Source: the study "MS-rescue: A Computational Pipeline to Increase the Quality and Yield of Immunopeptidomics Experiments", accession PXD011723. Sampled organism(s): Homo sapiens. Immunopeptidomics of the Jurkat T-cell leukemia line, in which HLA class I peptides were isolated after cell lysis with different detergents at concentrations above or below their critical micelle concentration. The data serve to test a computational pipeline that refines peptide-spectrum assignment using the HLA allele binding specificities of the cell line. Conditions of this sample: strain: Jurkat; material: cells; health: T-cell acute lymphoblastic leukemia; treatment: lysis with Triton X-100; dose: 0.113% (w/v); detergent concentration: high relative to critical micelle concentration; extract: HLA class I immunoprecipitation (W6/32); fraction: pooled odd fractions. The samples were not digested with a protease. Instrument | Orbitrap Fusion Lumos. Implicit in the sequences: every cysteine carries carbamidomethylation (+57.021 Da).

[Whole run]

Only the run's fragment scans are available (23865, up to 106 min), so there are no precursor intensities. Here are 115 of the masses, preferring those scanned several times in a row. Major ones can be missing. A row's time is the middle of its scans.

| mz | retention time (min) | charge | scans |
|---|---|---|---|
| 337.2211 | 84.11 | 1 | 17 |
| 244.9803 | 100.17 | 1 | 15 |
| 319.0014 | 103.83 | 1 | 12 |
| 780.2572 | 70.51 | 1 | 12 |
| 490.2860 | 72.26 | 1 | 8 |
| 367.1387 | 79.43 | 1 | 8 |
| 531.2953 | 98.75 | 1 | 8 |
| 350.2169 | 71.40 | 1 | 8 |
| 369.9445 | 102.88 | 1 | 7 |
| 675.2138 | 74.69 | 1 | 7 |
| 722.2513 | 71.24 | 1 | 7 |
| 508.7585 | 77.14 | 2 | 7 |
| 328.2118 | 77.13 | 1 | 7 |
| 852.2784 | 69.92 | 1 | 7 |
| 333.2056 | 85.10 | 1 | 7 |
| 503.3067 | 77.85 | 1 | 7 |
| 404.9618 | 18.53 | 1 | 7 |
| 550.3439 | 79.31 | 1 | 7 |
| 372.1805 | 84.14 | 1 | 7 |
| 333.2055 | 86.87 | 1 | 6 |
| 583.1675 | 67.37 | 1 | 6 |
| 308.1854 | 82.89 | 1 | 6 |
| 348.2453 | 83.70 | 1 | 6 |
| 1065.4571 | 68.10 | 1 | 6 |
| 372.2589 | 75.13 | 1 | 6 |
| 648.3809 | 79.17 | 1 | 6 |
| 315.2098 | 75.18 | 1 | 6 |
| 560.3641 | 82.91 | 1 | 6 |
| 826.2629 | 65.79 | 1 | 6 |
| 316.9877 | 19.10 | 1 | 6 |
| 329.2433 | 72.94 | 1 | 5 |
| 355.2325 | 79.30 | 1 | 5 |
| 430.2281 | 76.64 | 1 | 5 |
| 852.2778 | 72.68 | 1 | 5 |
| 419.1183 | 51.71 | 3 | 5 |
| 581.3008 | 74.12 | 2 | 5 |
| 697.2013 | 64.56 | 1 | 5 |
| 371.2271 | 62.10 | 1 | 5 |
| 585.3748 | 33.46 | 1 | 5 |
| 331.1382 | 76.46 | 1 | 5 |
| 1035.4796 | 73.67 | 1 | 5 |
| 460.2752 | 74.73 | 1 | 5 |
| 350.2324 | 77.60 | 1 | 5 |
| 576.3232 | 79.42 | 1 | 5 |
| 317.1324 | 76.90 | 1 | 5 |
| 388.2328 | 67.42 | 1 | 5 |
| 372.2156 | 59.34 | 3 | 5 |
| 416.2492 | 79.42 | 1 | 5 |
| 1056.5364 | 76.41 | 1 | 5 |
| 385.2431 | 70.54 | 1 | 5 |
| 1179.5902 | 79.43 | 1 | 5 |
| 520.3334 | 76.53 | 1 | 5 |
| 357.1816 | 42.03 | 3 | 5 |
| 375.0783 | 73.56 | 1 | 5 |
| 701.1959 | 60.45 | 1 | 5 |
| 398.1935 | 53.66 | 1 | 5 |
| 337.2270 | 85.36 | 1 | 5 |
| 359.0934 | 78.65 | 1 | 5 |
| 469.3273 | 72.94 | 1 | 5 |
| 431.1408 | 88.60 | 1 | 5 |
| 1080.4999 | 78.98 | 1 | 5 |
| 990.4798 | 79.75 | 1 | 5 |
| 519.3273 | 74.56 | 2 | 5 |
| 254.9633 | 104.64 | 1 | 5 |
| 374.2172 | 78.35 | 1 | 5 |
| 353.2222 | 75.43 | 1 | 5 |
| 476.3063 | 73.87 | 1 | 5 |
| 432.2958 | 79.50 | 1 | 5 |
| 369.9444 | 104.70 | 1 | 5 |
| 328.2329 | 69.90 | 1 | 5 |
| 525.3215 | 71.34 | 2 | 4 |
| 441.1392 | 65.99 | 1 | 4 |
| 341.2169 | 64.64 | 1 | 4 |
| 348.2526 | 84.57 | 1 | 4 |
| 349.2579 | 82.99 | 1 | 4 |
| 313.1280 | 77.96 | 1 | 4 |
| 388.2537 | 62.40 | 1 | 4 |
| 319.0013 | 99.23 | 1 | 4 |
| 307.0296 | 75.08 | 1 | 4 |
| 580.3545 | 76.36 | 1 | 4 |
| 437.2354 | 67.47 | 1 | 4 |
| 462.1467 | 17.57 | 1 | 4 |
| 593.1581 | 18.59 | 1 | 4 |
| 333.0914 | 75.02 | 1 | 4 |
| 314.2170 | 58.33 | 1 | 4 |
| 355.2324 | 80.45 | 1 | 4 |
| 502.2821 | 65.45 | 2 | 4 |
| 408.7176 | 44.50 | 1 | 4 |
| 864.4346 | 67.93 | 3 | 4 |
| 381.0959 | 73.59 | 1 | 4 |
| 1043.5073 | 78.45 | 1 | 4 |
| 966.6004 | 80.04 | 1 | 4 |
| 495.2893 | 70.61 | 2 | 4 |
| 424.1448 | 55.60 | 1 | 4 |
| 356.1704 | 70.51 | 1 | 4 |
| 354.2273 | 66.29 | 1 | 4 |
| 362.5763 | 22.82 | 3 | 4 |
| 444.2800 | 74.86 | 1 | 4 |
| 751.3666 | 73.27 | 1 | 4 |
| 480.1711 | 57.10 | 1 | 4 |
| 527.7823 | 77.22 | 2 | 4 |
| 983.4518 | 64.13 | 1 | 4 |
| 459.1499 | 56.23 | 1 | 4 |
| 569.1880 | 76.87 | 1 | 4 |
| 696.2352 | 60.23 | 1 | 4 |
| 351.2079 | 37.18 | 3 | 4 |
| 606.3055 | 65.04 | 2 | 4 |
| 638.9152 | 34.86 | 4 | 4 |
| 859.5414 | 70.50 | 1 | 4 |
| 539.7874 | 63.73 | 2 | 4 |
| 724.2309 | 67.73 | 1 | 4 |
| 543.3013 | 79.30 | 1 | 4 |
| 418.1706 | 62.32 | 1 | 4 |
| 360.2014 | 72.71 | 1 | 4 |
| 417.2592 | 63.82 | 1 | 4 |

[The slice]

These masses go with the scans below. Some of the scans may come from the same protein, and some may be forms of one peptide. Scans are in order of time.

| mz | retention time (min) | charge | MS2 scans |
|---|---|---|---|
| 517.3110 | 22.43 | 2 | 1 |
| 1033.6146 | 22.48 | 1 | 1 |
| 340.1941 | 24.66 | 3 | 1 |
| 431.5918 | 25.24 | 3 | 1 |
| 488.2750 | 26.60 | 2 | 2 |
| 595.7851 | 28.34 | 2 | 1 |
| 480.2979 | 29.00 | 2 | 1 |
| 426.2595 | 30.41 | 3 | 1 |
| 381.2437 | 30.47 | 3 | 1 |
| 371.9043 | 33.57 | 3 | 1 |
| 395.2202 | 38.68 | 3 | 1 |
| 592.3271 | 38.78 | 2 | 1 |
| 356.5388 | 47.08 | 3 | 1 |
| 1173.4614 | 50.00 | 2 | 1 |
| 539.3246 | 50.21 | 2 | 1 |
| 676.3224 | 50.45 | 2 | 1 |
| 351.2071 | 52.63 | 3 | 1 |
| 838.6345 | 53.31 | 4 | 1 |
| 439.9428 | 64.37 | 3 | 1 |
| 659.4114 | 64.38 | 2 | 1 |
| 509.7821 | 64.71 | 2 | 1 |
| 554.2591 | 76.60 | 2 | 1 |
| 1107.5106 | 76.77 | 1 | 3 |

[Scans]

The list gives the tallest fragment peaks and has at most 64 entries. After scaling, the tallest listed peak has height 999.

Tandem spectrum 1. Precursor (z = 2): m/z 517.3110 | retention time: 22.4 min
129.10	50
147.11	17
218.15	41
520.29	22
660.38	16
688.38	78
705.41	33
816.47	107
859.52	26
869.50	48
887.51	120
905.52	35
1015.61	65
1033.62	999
Matched peaks: 147.11 y(1) +K | 218.15 y(2) +A | 520.29 b(4) | 688.38 b(6) +PA | 816.47 b(7) +K | 887.51 b(8) +A | 129.10 y(1)-H2O | 869.50 b(8)-H2O | 660.38 a(6) | 859.52 a(8) | 1033.62 parent
Shortlist: {"RVTYPAKAK": 0.99}
Protein: Dolichyl-diphosphooligosaccharide--protein glycosyltransferase subunit 2 (RPN2, P04844)

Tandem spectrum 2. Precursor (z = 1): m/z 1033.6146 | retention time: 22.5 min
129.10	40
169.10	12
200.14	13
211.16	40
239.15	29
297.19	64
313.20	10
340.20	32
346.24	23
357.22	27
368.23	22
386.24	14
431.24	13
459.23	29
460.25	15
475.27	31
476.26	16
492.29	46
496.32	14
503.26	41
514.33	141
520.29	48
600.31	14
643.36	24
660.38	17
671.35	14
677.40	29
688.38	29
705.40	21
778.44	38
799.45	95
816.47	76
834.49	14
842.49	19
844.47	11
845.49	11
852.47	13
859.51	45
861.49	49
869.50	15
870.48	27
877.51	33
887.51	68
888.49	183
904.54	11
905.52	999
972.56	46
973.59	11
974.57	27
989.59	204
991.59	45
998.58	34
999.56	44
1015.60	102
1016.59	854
Same neutral mass as scan 1, at another charge and at about the same time. The peaks in common include scan 1's b(4), b(6), b(7) and b(8).
Matched peaks: 346.24 y(3) +KAK | 514.33 y(5) +PA | 677.40 y(6) +Y | 778.44 y(7) +T | 877.51 y(8) +V | 357.22 b(3) +RVT | 520.29 b(4) +Y | 688.38 b(6) +PA | 816.47 b(7) +K | 887.51 b(8) +A | 129.10 y(1)-H2O | 200.14 y(2)-H2O | 503.26 b(4)-NH3 | 600.31 b(5)-NH3 | 671.35 b(6)-NH3 | 799.45 b(7)-NH3 | 869.50 b(8)-H2O | 870.48 b(8)-NH3 | 492.29 a(4) | 660.38 a(6) | 859.51 a(8) | 1015.60 parent-H2O | 1016.59 parent-NH3 | 169.10 internal PA | 297.19 internal PAK | 368.23 internal PAKA | 460.25 internal YPAK
Shortlist: {"RVTYPAKAK": 0.99}
Protein: Dolichyl-diphosphooligosaccharide--protein glycosyltransferase subunit 2 (RPN2, P04844)

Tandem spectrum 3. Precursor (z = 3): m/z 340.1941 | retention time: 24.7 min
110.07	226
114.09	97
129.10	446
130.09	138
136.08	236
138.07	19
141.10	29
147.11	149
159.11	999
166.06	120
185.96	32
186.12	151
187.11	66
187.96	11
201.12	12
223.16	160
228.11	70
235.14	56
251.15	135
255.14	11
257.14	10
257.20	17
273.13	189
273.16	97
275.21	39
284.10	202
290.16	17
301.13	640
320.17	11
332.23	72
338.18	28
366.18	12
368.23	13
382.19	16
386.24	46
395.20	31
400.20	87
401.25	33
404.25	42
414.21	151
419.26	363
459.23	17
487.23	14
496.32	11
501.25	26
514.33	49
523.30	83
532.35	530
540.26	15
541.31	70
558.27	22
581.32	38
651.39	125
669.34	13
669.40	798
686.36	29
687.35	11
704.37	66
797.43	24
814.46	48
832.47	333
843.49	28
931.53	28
Matched peaks: 147.11 y(1) +K | 275.21 y(2) +K | 332.23 y(3) +G | 419.26 y(4) +S | 532.35 y(5) +I | 669.40 y(6) +H | 832.47 y(7) +Y | 931.53 y(8) +V | 187.11 b(2) +SV | 487.23 b(4) +YH | 129.10 y(1)-H2O | 130.09 y(1)-NH3 | 257.20 y(2)-H2O | 401.25 y(4)-H2O | 514.33 y(5)-H2O | 651.39 y(6)-H2O | 814.46 y(7)-H2O | 669.34 b(6)-H2O | 159.11 a(2) | 459.23 a(4) | 186.12 internal GK | 201.12 internal IS | 223.16 internal HI-CO | 251.15 internal HI | 255.14 internal SGK-H2O | 273.13 internal YH-CO | 273.16 internal SGK | 301.13 internal YH | 320.17 internal HIS-H2O | 338.18 internal HIS | 386.24 internal ISGK | 395.20 internal HISG | 400.20 internal VYH | 414.21 internal YHI | 501.25 internal YHIS | 110.07 H immonium | 136.08 Y immonium
Shortlist: {"SVYHISGKK": 0.99}
Protein: Structural maintenance of chromosomes protein 4 (SMC4, Q9NTJ3)

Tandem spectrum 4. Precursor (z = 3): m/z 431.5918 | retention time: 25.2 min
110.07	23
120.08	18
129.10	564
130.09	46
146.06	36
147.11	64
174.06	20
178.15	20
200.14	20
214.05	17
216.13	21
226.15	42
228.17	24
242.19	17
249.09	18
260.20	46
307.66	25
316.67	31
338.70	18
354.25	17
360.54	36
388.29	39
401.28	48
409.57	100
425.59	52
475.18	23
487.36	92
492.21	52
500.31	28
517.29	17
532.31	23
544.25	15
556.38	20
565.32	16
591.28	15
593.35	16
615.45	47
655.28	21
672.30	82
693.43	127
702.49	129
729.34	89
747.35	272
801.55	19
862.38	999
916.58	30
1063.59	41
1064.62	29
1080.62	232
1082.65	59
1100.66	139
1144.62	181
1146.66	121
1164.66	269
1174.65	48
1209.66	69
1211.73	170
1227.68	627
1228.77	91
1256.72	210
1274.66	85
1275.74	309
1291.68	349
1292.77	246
Matched peaks: 147.11 y(1) +K | 260.20 y(2) +L | 388.29 y(3) +K | 487.36 y(4) +V | 615.45 y(5) +K | 702.49 y(6) +S | 801.55 y(7) +V | 401.28 y(7)++ | 916.58 y(8) +D | 532.31 y(9)++ +M(+15.99) | 1164.66 y(10) +T | 492.21 b(4) | 591.28 b(5) +V | 517.29 b(9)++ | 1146.66 b(10) +L | 129.10 y(1)-H2O | 130.09 y(1)-NH3 | 242.19 y(2)-H2O | 500.31 y(9)-CH4SO++ | 1100.66 y(10)-CH4SO | 475.18 b(4)-NH3 | 1082.65 b(10)-CH4SO | 565.32 b(10)-NH3++ | 425.59 parent-H2O+++
Shortlist: {"KTM(+15.99)DVSKVKLK": 0.99}
Protein: RE1-silencing transcription factor (REST, Q13127)

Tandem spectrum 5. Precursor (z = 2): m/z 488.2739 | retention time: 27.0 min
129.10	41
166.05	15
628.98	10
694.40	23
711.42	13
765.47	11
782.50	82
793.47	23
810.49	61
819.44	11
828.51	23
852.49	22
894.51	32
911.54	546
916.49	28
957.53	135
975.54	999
Matched peaks: 166.05 y(1) +M(+15.99) | 819.44 y(7) | 711.42 b(6) | 810.49 b(7) +V | 694.40 b(6)-NH3 | 793.47 b(7)-NH3 | 782.50 a(7) | 975.54 parent
Shortlist: {"RPRSTLVM(+15.99)": 0.90}
Protein: FGFR1 oncogene partner 2 (FGFR1OP2, Q9NVK5)

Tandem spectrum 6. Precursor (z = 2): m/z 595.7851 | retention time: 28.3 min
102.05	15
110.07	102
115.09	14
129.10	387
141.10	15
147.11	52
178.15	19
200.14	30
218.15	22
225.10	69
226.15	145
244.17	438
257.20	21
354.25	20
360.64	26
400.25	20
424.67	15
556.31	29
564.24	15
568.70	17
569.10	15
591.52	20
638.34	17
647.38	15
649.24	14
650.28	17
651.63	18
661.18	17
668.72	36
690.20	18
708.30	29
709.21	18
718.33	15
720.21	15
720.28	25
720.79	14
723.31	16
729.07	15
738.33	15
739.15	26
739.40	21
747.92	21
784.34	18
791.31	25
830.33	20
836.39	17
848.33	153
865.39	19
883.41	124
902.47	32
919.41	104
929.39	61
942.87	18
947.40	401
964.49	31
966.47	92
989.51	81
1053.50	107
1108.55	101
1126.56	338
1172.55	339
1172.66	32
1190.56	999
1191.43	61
Matched peaks: 147.11 y(1) +K | 244.17 y(2) +P | 400.25 y(4) +GV | 966.47 y(9) | 1053.50 y(10) +S | 225.10 b(2) +HS | 649.24 b(5) +YM(+15.99)N | 720.28 b(6) +A | 360.64 b(6)++ | 791.31 b(7) +A | 848.33 b(8) +G | 424.67 b(8)++ | 947.40 b(9) +V | 129.10 y(1)-H2O | 226.15 y(2)-H2O | 902.47 y(9)-CH4SO | 989.51 y(10)-CH4SO | 784.34 b(8)-CH4SO | 830.33 b(8)-H2O | 883.41 b(9)-CH4SO | 929.39 b(9)-H2O | 919.41 a(9) | 1190.56 parent | 110.07 H immonium
Shortlist: {"HSYM(+15.99)NAAGVPK": 0.99}
Protein: Histone acetyltransferase KAT6A (KAT6A, Q92794)

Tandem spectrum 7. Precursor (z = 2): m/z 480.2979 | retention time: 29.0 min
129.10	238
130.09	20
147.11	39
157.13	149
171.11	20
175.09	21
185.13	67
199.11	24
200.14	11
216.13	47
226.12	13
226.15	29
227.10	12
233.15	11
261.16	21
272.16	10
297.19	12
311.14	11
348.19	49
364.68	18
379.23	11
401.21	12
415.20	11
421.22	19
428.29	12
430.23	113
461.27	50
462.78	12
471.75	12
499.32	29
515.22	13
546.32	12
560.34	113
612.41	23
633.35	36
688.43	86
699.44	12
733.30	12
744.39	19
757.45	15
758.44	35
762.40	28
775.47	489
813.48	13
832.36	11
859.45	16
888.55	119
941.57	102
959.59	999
Matched peaks: 147.11 y(1) +K | 261.16 y(2) +N | 348.19 y(3) +S | 461.27 y(4) +I | 560.34 y(5) +V | 688.43 y(6) +K | 775.47 y(7) +S | 888.55 y(8) +L | 185.13 b(2) +AL | 272.16 b(3) +S | 499.32 b(5) +KV | 612.41 b(6) +I | 699.44 b(7) +S | 813.48 b(8) +N | 129.10 y(1)-H2O | 130.09 y(1)-NH3 | 757.45 y(7)-H2O | 758.44 y(7)-NH3 | 379.23 y(7)-H2O++ | 157.13 a(2) | 959.59 parent | 216.13 internal SK | 428.29 internal LSKV
Shortlist: {"ALSKVISNK": 0.99}
Protein: Phosphatidylinositol-3,5-bisphosphate 3-phosphatase MTMR4 (MTMR4, Q9NYA4)

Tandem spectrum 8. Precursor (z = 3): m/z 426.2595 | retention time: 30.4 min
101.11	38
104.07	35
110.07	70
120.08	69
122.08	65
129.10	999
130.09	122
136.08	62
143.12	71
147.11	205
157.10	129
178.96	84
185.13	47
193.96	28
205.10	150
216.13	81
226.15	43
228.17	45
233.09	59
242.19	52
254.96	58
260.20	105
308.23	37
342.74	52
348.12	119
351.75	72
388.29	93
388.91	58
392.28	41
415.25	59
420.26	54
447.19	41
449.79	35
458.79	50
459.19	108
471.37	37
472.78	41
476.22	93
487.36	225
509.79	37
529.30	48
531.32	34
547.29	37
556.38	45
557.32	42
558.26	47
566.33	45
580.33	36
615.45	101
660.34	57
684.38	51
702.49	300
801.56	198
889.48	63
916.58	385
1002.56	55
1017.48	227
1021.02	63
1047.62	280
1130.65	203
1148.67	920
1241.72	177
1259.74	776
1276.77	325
Compared with scan 4, the neutral mass is about 16.00 Da lighter. Shared peaks include that scan's y(1), y(2), y(3), y(4), y(5), y(6), y(7) and y(8). Shifted by that mass: scan 4's b(4) to 476.22, y(10) to 1148.67.
Matched peaks: 147.11 y(1) +K | 260.20 y(2) +L | 388.29 y(3) +K | 487.36 y(4) +V | 615.45 y(5) +K | 308.23 y(5)++ | 702.49 y(6) +S | 351.75 y(6)++ | 801.56 y(7) +V | 916.58 y(8) +D | 458.79 y(8)++ | 1047.62 y(9) +M | 1148.67 y(10) +T | 476.22 b(4) | 889.48 b(8) | 129.10 y(1)-H2O | 130.09 y(1)-NH3 | 242.19 y(2)-H2O | 342.74 y(6)-H2O++ | 392.28 y(7)-H2O++ | 449.79 y(8)-H2O++ | 566.33 y(10)-NH3++ | 459.19 b(4)-NH3 | 558.26 b(5)-NH3 | 557.32 b(10)-NH3++ | 101.11 a(1) | 420.26 parent-H2O+++ | 1276.77 parent | 205.10 internal TM-CO | 216.13 internal SK | 228.17 internal KV | 233.09 internal TM | 348.12 internal TMD | 447.19 internal TMDV
Shortlist: {"KTMDVSKVKLK": 0.99}
Protein: RE1-silencing transcription factor (REST, Q13127)

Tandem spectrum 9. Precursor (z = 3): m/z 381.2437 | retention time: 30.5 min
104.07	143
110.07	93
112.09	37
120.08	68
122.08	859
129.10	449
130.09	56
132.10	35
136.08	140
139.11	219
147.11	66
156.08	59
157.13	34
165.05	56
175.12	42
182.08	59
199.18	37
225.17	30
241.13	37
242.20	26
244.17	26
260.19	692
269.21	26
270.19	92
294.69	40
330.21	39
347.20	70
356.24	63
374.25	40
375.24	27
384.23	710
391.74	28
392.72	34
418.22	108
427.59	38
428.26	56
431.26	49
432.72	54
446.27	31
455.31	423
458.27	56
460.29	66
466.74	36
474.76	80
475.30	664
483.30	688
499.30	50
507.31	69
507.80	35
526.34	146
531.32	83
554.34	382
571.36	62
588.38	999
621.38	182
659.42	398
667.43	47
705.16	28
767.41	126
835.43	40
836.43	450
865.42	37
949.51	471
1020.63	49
Matched peaks: 147.11 y(1) +K | 374.25 y(3) +RA | 475.30 y(4) +T | 588.38 y(5) +I | 294.69 y(5)++ | 659.42 y(6) +A | 330.21 y(6)++ | 270.19 b(2) +RL | 384.23 b(3) +N | 483.30 b(4) +V | 554.34 b(5) +A | 667.43 b(6) +I | 129.10 y(1)-H2O | 130.09 y(1)-NH3 | 458.27 y(4)-NH3 | 571.36 y(5)-NH3 | 428.26 y(8)-NH3++ | 242.20 a(2) | 356.24 a(3) | 455.31 a(4) | 526.34 a(5) | 375.24 parent-H2O+++ | 112.09 R-NH3 immonium
Shortlist: {"RLNVAITRAK": 0.99}
Protein: DNA replication ATP-dependent helicase/nuclease DNA2 (DNA2, P51530)

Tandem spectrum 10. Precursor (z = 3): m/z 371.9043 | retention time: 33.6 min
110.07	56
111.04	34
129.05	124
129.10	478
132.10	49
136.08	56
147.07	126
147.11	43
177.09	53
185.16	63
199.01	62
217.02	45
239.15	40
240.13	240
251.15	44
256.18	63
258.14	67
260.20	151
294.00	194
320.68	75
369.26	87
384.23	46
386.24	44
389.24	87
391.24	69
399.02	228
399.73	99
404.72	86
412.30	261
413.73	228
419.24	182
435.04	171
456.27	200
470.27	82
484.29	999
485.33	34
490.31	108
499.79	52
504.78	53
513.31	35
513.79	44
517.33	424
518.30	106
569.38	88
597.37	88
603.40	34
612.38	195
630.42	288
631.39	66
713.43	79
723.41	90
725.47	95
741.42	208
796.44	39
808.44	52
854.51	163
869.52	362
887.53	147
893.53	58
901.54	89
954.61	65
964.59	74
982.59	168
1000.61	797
Matched peaks: 132.10 y(1) +L | 260.20 y(2) +K | 389.24 y(3) +E | 517.33 y(4) +K | 630.42 y(5) +I | 901.54 y(7) +RD | 1000.61 y(8) +V | 369.26 b(3) +IVR | 484.29 b(4) +D | 597.37 b(5) +I | 725.47 b(6) +K | 854.51 b(7) +E | 964.59 b(8)-H2O | 185.16 a(2) | 569.38 a(5) | 240.13 internal KE-H2O | 256.18 internal VR | 258.14 internal KE | 386.24 internal KEK | 513.31 internal RDIK
Shortlist: {"IVRDIKEKL": 0.99}
Protein: Actin, cytoplasmic 2 (ACTG1, P63261) (or a close relative)

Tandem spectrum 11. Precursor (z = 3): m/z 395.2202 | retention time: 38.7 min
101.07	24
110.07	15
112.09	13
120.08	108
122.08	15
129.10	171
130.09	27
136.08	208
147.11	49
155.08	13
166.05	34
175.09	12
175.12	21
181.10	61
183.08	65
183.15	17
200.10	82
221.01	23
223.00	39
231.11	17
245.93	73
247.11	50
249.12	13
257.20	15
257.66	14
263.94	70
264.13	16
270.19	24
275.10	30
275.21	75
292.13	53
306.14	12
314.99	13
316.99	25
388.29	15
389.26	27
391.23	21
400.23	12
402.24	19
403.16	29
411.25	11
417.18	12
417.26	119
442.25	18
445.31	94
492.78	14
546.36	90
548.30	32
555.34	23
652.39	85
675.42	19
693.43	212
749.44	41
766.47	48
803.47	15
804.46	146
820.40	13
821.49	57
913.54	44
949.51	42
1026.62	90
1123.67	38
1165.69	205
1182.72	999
Matched peaks: 147.11 y(1) +K | 275.21 y(2) +K | 388.29 y(3) +I | 445.31 y(4) +G | 546.36 y(5) +T | 693.43 y(6) +F | 821.49 y(7) +Q | 411.25 y(7)++ | 492.78 y(8)++ +Y | 200.10 b(2) +AQ | 129.10 y(1)-H2O | 130.09 y(1)-NH3 | 257.20 y(2)-H2O | 675.42 y(6)-H2O | 803.47 y(7)-H2O | 804.46 y(7)-NH3 | 402.24 y(7)-H2O++ | 548.30 y(9)-NH3++ | 183.08 b(2)-NH3 | 306.14 internal FTG | 101.07 Q immonium | 120.08 F immonium | 136.08 Y immonium
Shortlist: {"AQYQFTGIKK": 0.99}
Protein: ATP synthase F(0) complex subunit k, mitochondrial (ATP5MK, Q96IX5)
Another precursor seems to contribute: RLFPPLRQR, charge 3, m/z 394.91; its peaks: 175.12 y(1) | 270.19 b(2) | 417.26 b(3) | 766.47 y(6) | 913.54 y(7) | 1026.62 y(8)

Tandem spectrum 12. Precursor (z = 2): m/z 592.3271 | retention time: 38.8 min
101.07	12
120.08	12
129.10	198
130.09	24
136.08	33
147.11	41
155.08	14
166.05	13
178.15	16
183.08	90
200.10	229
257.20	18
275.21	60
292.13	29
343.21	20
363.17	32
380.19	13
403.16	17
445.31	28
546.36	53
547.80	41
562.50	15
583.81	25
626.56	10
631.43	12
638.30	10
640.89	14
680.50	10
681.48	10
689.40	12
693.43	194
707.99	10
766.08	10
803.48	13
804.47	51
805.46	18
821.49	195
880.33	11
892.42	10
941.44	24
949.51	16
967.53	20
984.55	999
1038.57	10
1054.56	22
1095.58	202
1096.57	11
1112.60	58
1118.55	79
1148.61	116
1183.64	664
The same neutral mass as scan 11, at another charge and at about the same time. Shared peaks include that scan's b(2), y(1), y(2), y(4), y(5), y(6) and y(7).
Matched peaks: 147.11 y(1) +K | 275.21 y(2) +K | 445.31 y(4) +GI | 546.36 y(5) +T | 693.43 y(6) +F | 821.49 y(7) +Q | 984.55 y(8) +Y | 1112.60 y(9) +Q | 200.10 b(2) +AQ | 363.17 b(3) +Y | 638.30 b(5) +QF | 129.10 y(1)-H2O | 130.09 y(1)-NH3 | 257.20 y(2)-H2O | 803.48 y(7)-H2O | 804.47 y(7)-NH3 | 967.53 y(8)-NH3 | 1095.58 y(9)-NH3 | 547.80 y(9)-H2O++ | 183.08 b(2)-NH3 | 892.42 b(8)-NH3 | 583.81 parent-NH3++ | 1183.64 parent | 292.13 internal QY | 101.07 Q immonium | 120.08 F immonium | 136.08 Y immonium
Shortlist: {"AQYQFTGIKK": 0.99}
Protein: ATP synthase F(0) complex subunit k, mitochondrial (ATP5MK, Q96IX5)

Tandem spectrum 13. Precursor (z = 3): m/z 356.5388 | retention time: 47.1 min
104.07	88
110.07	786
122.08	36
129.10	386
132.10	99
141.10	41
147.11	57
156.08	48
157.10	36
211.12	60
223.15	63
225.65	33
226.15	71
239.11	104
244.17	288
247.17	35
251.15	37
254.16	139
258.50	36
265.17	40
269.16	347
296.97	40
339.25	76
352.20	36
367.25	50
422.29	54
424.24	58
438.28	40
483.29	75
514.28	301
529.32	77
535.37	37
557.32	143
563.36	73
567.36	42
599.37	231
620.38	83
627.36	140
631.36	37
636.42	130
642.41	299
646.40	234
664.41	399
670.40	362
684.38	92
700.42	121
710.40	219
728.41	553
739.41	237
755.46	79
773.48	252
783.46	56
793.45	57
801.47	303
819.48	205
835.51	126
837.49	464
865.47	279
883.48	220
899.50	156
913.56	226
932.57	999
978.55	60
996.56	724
Matched peaks: 132.10 y(1) +I | 269.16 y(2) +H | 483.29 y(4) +IT | 996.56 y(8) | 438.28 b(4) | 251.15 y(2)-H2O | 352.20 y(3)-H2O | 835.51 y(7)-CH4SO | 932.57 y(8)-CH4SO | 978.55 y(8)-H2O | 141.10 a(2) | 367.25 internal PRL | 514.28 internal PRLM(+15.99) | 627.36 internal PRLM(+15.99)I | 728.41 internal PRLM(+15.99)IT | 110.07 H immonium
Shortlist: {"APRLM(+15.99)ITHI": 0.99}
Protein: Structural maintenance of chromosomes protein 4 (SMC4, Q9NTJ3)

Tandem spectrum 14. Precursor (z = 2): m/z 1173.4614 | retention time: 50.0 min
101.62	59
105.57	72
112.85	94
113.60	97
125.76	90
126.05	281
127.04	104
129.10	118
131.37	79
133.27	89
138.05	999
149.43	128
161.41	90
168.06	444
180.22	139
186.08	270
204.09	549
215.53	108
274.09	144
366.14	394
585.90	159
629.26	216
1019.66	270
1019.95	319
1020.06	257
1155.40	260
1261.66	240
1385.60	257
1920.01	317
Matched peaks: none
Shortlist: no confident match

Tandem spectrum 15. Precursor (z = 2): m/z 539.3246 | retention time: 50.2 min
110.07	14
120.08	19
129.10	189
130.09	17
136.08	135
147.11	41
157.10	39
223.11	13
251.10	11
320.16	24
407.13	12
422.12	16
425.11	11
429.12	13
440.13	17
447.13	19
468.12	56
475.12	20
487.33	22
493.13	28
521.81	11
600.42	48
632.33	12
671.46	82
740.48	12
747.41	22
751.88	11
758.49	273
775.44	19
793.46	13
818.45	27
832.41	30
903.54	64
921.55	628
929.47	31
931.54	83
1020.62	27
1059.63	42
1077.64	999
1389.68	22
Matched peaks: 147.11 y(1) +K | 487.33 y(4) +RAL | 600.42 y(5) +L | 671.46 y(6) +A | 758.49 y(7) +S | 921.55 y(8) +Y | 1020.62 y(9) +V | 157.10 b(2) +GV | 320.16 b(3) +Y | 747.41 b(7) | 818.45 b(8) +A | 931.54 b(9) +L | 130.09 y(1)-NH3 | 740.48 y(7)-H2O | 903.54 y(8)-H2O | 129.10 a(2) | 1077.64 parent | 223.11 internal YS-CO | 251.10 internal YS | 136.08 Y immonium
Shortlist: {"GVYSALRALK": 0.99}
Protein: Protein phosphatase 1 regulatory subunit 15B (PPP1R15B, Q5SWA1)

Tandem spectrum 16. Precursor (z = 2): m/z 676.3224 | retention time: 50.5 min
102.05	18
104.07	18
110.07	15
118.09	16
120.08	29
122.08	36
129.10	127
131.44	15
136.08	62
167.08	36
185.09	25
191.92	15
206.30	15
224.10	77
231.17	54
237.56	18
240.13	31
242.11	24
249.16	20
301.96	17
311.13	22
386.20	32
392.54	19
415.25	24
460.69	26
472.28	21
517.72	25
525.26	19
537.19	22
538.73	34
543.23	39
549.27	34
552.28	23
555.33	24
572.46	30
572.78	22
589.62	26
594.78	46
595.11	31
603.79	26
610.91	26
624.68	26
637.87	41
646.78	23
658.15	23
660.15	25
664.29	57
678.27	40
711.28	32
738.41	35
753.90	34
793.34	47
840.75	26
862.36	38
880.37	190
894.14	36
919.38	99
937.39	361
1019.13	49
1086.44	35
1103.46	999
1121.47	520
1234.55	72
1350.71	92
Matched peaks: 118.09 y(1) +V | 231.17 y(2) +I | 415.25 y(4) +PS | 472.28 y(5) +G | 386.20 b(3) +KQE | 549.27 b(4) +Y | 664.29 b(5) +D | 793.34 b(6) +E | 880.37 b(7) +S | 937.39 b(8) +G | 517.72 b(9)++ +P | 1121.47 b(10) +S | 1234.55 b(11) +I | 240.13 b(2)-NH3 | 862.36 b(7)-H2O | 919.38 b(8)-H2O | 1103.46 b(10)-H2O | 167.08 internal PS-H2O | 185.09 internal PS | 224.10 internal SGP-H2O | 242.11 internal SGP | 102.05 E immonium | 136.08 Y immonium
Shortlist: {"KQEYDESGPSIV": 0.99}
Protein: Actin, cytoplasmic 2 (ACTG1, P63261) (or a close relative)

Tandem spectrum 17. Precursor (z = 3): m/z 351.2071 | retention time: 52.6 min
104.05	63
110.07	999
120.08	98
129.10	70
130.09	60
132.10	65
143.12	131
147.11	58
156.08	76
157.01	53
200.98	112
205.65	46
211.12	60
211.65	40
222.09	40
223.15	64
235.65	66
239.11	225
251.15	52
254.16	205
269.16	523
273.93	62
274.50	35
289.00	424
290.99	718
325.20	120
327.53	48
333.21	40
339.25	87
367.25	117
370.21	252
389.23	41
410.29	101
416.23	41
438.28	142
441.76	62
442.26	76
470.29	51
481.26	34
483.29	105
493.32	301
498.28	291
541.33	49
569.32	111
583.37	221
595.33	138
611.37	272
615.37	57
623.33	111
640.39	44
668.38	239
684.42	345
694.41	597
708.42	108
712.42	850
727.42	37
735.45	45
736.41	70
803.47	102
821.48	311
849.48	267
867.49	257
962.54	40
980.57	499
Against scan 13, the neutral mass is about 16.00 Da lighter. The peaks in common include scan 13's b(4), y(1), y(2) and y(4). Moved by the same mass: that scan's y(8) to 980.57.
Matched peaks: 132.10 y(1) +I | 269.16 y(2) +H | 370.21 y(3) +T | 483.29 y(4) +I | 727.42 y(6) +LM | 442.26 y(7)++ +R | 980.57 y(8) +P | 327.53 y(8)+++ | 325.20 b(3) +APR | 438.28 b(4) +L | 569.32 b(5) +M | 251.15 y(2)-H2O | 410.29 a(4) | 541.33 a(5) | 367.25 internal PRL | 498.28 internal PRLM | 611.37 internal PRLMI | 712.42 internal PRLMIT | 104.05 M immonium | 110.07 H immonium
Shortlist: {"APRLMITHI": 0.99}
Protein: Structural maintenance of chromosomes protein 4 (SMC4, Q9NTJ3)

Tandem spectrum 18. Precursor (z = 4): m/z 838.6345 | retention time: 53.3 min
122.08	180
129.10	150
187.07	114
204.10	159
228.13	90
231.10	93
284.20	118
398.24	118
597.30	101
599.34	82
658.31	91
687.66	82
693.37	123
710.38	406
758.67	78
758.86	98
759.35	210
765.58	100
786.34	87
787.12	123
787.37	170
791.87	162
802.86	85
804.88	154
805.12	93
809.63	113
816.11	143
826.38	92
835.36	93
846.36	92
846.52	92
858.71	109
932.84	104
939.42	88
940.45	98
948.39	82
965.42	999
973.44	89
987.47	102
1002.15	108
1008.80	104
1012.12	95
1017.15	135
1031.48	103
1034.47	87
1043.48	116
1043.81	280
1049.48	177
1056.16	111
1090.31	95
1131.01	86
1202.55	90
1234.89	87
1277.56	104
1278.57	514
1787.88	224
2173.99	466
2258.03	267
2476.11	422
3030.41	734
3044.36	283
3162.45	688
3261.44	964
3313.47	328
Matched peaks: none
Shortlist: unidentified

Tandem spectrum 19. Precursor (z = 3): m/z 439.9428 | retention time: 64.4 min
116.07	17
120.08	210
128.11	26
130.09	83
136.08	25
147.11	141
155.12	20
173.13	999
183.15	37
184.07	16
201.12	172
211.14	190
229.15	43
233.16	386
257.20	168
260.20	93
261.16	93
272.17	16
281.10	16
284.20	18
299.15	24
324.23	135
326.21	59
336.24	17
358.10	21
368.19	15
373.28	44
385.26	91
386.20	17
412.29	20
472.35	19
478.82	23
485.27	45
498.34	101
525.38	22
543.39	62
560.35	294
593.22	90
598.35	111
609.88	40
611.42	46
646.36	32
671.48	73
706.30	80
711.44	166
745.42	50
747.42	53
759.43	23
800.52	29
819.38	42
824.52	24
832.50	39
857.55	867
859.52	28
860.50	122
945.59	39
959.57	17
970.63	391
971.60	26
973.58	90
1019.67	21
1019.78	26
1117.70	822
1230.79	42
Matched peaks: 147.11 y(1) +K | 260.20 y(2) +L | 373.28 y(3) +L | 472.35 y(4) +V | 543.39 y(5) +A | 671.48 y(6) +K | 336.24 y(6)++ | 800.52 y(7) +E | 857.55 y(8) +G | 970.63 y(9) +I | 1117.70 y(10) +F | 1230.79 y(11) +L | 201.12 b(2) +SL | 130.09 y(1)-NH3 | 173.13 a(2) | 233.16 internal LF-CO | 261.16 internal LF | 284.20 internal AVL | 386.20 internal GEKA | 412.29 internal KAVL | 120.08 F immonium
Shortlist: {"SLFIGEKAVLLK": 0.99}
Protein: RNA-binding protein 34 (RBM34, P42696)

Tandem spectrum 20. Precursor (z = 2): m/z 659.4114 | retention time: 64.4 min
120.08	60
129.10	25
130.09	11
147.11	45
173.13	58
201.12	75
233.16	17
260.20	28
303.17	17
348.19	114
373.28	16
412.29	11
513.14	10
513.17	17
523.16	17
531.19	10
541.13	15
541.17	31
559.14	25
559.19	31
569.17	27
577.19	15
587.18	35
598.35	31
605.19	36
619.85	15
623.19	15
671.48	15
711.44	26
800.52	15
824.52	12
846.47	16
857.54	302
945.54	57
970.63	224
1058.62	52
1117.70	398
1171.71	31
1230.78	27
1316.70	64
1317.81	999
Same neutral mass as scan 19, in a different charge state and at about the same time. The peaks in common include that scan's y(2), y(3), y(6), y(7), y(8), y(9), y(10) and y(11).
Matched peaks: 147.11 y(1) +K | 260.20 y(2) +L | 373.28 y(3) +L | 671.48 y(6) +KAV | 800.52 y(7) +E | 857.54 y(8) +G | 970.63 y(9) +I | 1117.70 y(10) +F | 1230.78 y(11) +L | 201.12 b(2) +SL | 348.19 b(3) +F | 846.47 b(8) | 945.54 b(9) +V | 1058.62 b(10) +L | 1171.71 b(11) +L | 129.10 y(1)-H2O | 130.09 y(1)-NH3 | 173.13 a(2) | 1317.81 parent | 412.29 internal KAVL | 120.08 F immonium
Shortlist: {"SLFIGEKAVLLK": 0.99}
Protein: RNA-binding protein 34 (RBM34, P42696)

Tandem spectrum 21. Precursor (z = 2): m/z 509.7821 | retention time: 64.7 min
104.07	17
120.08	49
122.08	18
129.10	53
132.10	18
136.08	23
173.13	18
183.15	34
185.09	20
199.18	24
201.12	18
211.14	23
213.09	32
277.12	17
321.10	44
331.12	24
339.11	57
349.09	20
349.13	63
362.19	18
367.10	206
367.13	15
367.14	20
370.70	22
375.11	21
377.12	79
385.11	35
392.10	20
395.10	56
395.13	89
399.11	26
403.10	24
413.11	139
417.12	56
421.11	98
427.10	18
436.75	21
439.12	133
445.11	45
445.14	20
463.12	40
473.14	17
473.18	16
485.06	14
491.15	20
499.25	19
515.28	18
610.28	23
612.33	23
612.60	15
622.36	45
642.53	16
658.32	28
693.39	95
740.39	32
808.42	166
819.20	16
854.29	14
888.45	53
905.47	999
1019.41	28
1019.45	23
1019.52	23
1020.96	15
Matched peaks: 622.36 y(5) | 693.39 y(6) +A | 808.42 y(7) +D | 905.47 y(8) +P | 211.14 b(2) +IP | 612.33 b(6) | 277.12 y(2)-NH3 | 888.45 y(8)-NH3 | 183.15 a(2) | 185.09 internal PD-CO | 213.09 internal PD | 499.25 internal PDASK | 120.08 F immonium
Shortlist: {"IPDASKLQF": 0.99}
Protein: Dynactin subunit 3 (DCTN3, O75935)

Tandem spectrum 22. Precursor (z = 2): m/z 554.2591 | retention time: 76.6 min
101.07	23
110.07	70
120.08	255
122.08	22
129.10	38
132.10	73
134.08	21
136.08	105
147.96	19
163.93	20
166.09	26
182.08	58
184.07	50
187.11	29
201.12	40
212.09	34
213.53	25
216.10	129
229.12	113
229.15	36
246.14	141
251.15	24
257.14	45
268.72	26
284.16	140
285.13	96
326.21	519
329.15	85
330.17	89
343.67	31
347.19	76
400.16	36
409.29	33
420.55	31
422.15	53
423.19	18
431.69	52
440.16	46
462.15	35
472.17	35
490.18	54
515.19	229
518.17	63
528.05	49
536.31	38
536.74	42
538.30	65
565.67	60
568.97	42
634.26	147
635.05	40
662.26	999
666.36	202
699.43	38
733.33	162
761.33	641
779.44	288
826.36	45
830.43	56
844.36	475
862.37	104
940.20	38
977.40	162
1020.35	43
Matched peaks: 132.10 y(1) +L | 246.14 y(2) +N | 347.19 y(3) +T | 285.13 b(2) +HF | 400.16 b(3) +D | 515.19 b(4) +D | 662.26 b(5) +F | 761.33 b(6) +V | 862.37 b(7) +T | 431.69 b(7)++ | 229.12 y(2)-NH3 | 330.17 y(3)-NH3 | 844.36 b(7)-H2O | 257.14 a(2) | 634.26 a(5) | 733.33 a(6) | 201.12 internal VT | 216.10 internal TN | 110.07 H immonium | 120.08 F immonium
Shortlist: {"HFDDFVTNL": 0.99}
Protein: Sterol O-acyltransferase 1 (SOAT1, P35610)

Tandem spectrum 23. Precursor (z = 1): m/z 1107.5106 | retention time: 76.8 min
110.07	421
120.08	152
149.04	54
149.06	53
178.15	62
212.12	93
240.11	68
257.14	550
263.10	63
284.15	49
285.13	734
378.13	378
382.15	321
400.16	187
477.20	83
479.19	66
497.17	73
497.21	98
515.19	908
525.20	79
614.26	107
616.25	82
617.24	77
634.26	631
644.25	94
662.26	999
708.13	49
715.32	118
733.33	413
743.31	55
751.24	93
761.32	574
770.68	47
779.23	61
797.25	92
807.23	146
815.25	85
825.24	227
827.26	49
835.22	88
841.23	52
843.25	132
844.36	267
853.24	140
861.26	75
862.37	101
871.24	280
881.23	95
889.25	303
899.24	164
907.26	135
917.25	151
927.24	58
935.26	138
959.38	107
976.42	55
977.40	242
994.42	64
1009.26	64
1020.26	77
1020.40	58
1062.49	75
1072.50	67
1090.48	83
Same neutral mass as scan 22, in a different charge state and at about the same time. Shared peaks include scan 22's b(2), b(3), b(4), b(5), b(6) and b(7).
Matched peaks: 285.13 b(2) +HF | 400.16 b(3) +D | 515.19 b(4) +D | 662.26 b(5) +F | 761.32 b(6) +V | 862.37 b(7) +T | 976.42 b(8) +N | 644.25 b(5)-H2O | 743.31 b(6)-H2O | 844.36 b(7)-H2O | 959.38 b(8)-NH3 | 257.14 a(2) | 634.26 a(5) | 733.33 a(6) | 1090.48 parent-NH3 | 263.10 internal FD | 378.13 internal FDD | 477.20 internal DDFV | 525.20 internal FDDF | 110.07 H immonium | 120.08 F immonium
Shortlist: {"HFDDFVTNL": 0.99}
Protein: Sterol O-acyltransferase 1 (SOAT1, P35610)

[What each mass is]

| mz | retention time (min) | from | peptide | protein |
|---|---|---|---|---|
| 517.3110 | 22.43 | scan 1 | RVTYPAKAK | RPN2 |
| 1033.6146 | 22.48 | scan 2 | RVTYPAKAK | RPN2 |
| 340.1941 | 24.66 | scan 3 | SVYHISGKK | SMC4 |
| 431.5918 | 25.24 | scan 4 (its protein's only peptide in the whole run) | KTM(+15.99)DVSKVKLK | REST (rests on one peptide) |
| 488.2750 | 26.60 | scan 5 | RPRSTLVM(+15.99) | FGFR1OP2 |
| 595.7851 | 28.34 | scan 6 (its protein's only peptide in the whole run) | HSYM(+15.99)NAAGVPK | KAT6A (rests on one peptide) |
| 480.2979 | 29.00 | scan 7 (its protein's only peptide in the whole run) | ALSKVISNK | MTMR4 (rests on one peptide) |
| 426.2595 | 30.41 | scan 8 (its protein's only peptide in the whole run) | KTMDVSKVKLK | REST (rests on one peptide) |
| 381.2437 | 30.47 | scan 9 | RLNVAITRAK | DNA2 |
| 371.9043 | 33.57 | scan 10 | IVRDIKEKL | ACTG1 (or a close relative) |
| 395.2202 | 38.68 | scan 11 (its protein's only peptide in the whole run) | AQYQFTGIKK | ATP5MK (rests on one peptide) |
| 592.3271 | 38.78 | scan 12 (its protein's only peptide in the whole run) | AQYQFTGIKK | ATP5MK (rests on one peptide) |
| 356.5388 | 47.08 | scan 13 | APRLM(+15.99)ITHI | SMC4 |
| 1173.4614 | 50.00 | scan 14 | unknown | - |
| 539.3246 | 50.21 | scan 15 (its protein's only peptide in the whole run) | GVYSALRALK | PPP1R15B (rests on one peptide) |
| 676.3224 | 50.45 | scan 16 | KQEYDESGPSIV | ACTG1 (or a close relative) |
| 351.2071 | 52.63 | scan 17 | APRLMITHI | SMC4 |
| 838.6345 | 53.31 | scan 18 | unknown | - |
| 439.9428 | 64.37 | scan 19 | SLFIGEKAVLLK | RBM34 |
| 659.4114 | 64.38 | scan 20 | SLFIGEKAVLLK | RBM34 |
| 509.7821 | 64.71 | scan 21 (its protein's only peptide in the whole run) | IPDASKLQF | DCTN3 (rests on one peptide) |
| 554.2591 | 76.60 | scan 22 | HFDDFVTNL | SOAT1 |
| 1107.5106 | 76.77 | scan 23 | HFDDFVTNL | SOAT1 |

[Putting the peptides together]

- Scans 3, 13 and 17: 2 peptides of Structural maintenance of chromosomes protein 4 (SMC4, Q9NTJ3). These scans cover residues 79-87 and 195-203 of its 1288 residues.
- Scans 10 and 16: 2 peptides of Actin, cytoplasmic 2 (ACTG1, P63261). These scans cover residues 208-216 and 359-370 of its 375 residues. Each could also come from a close relative.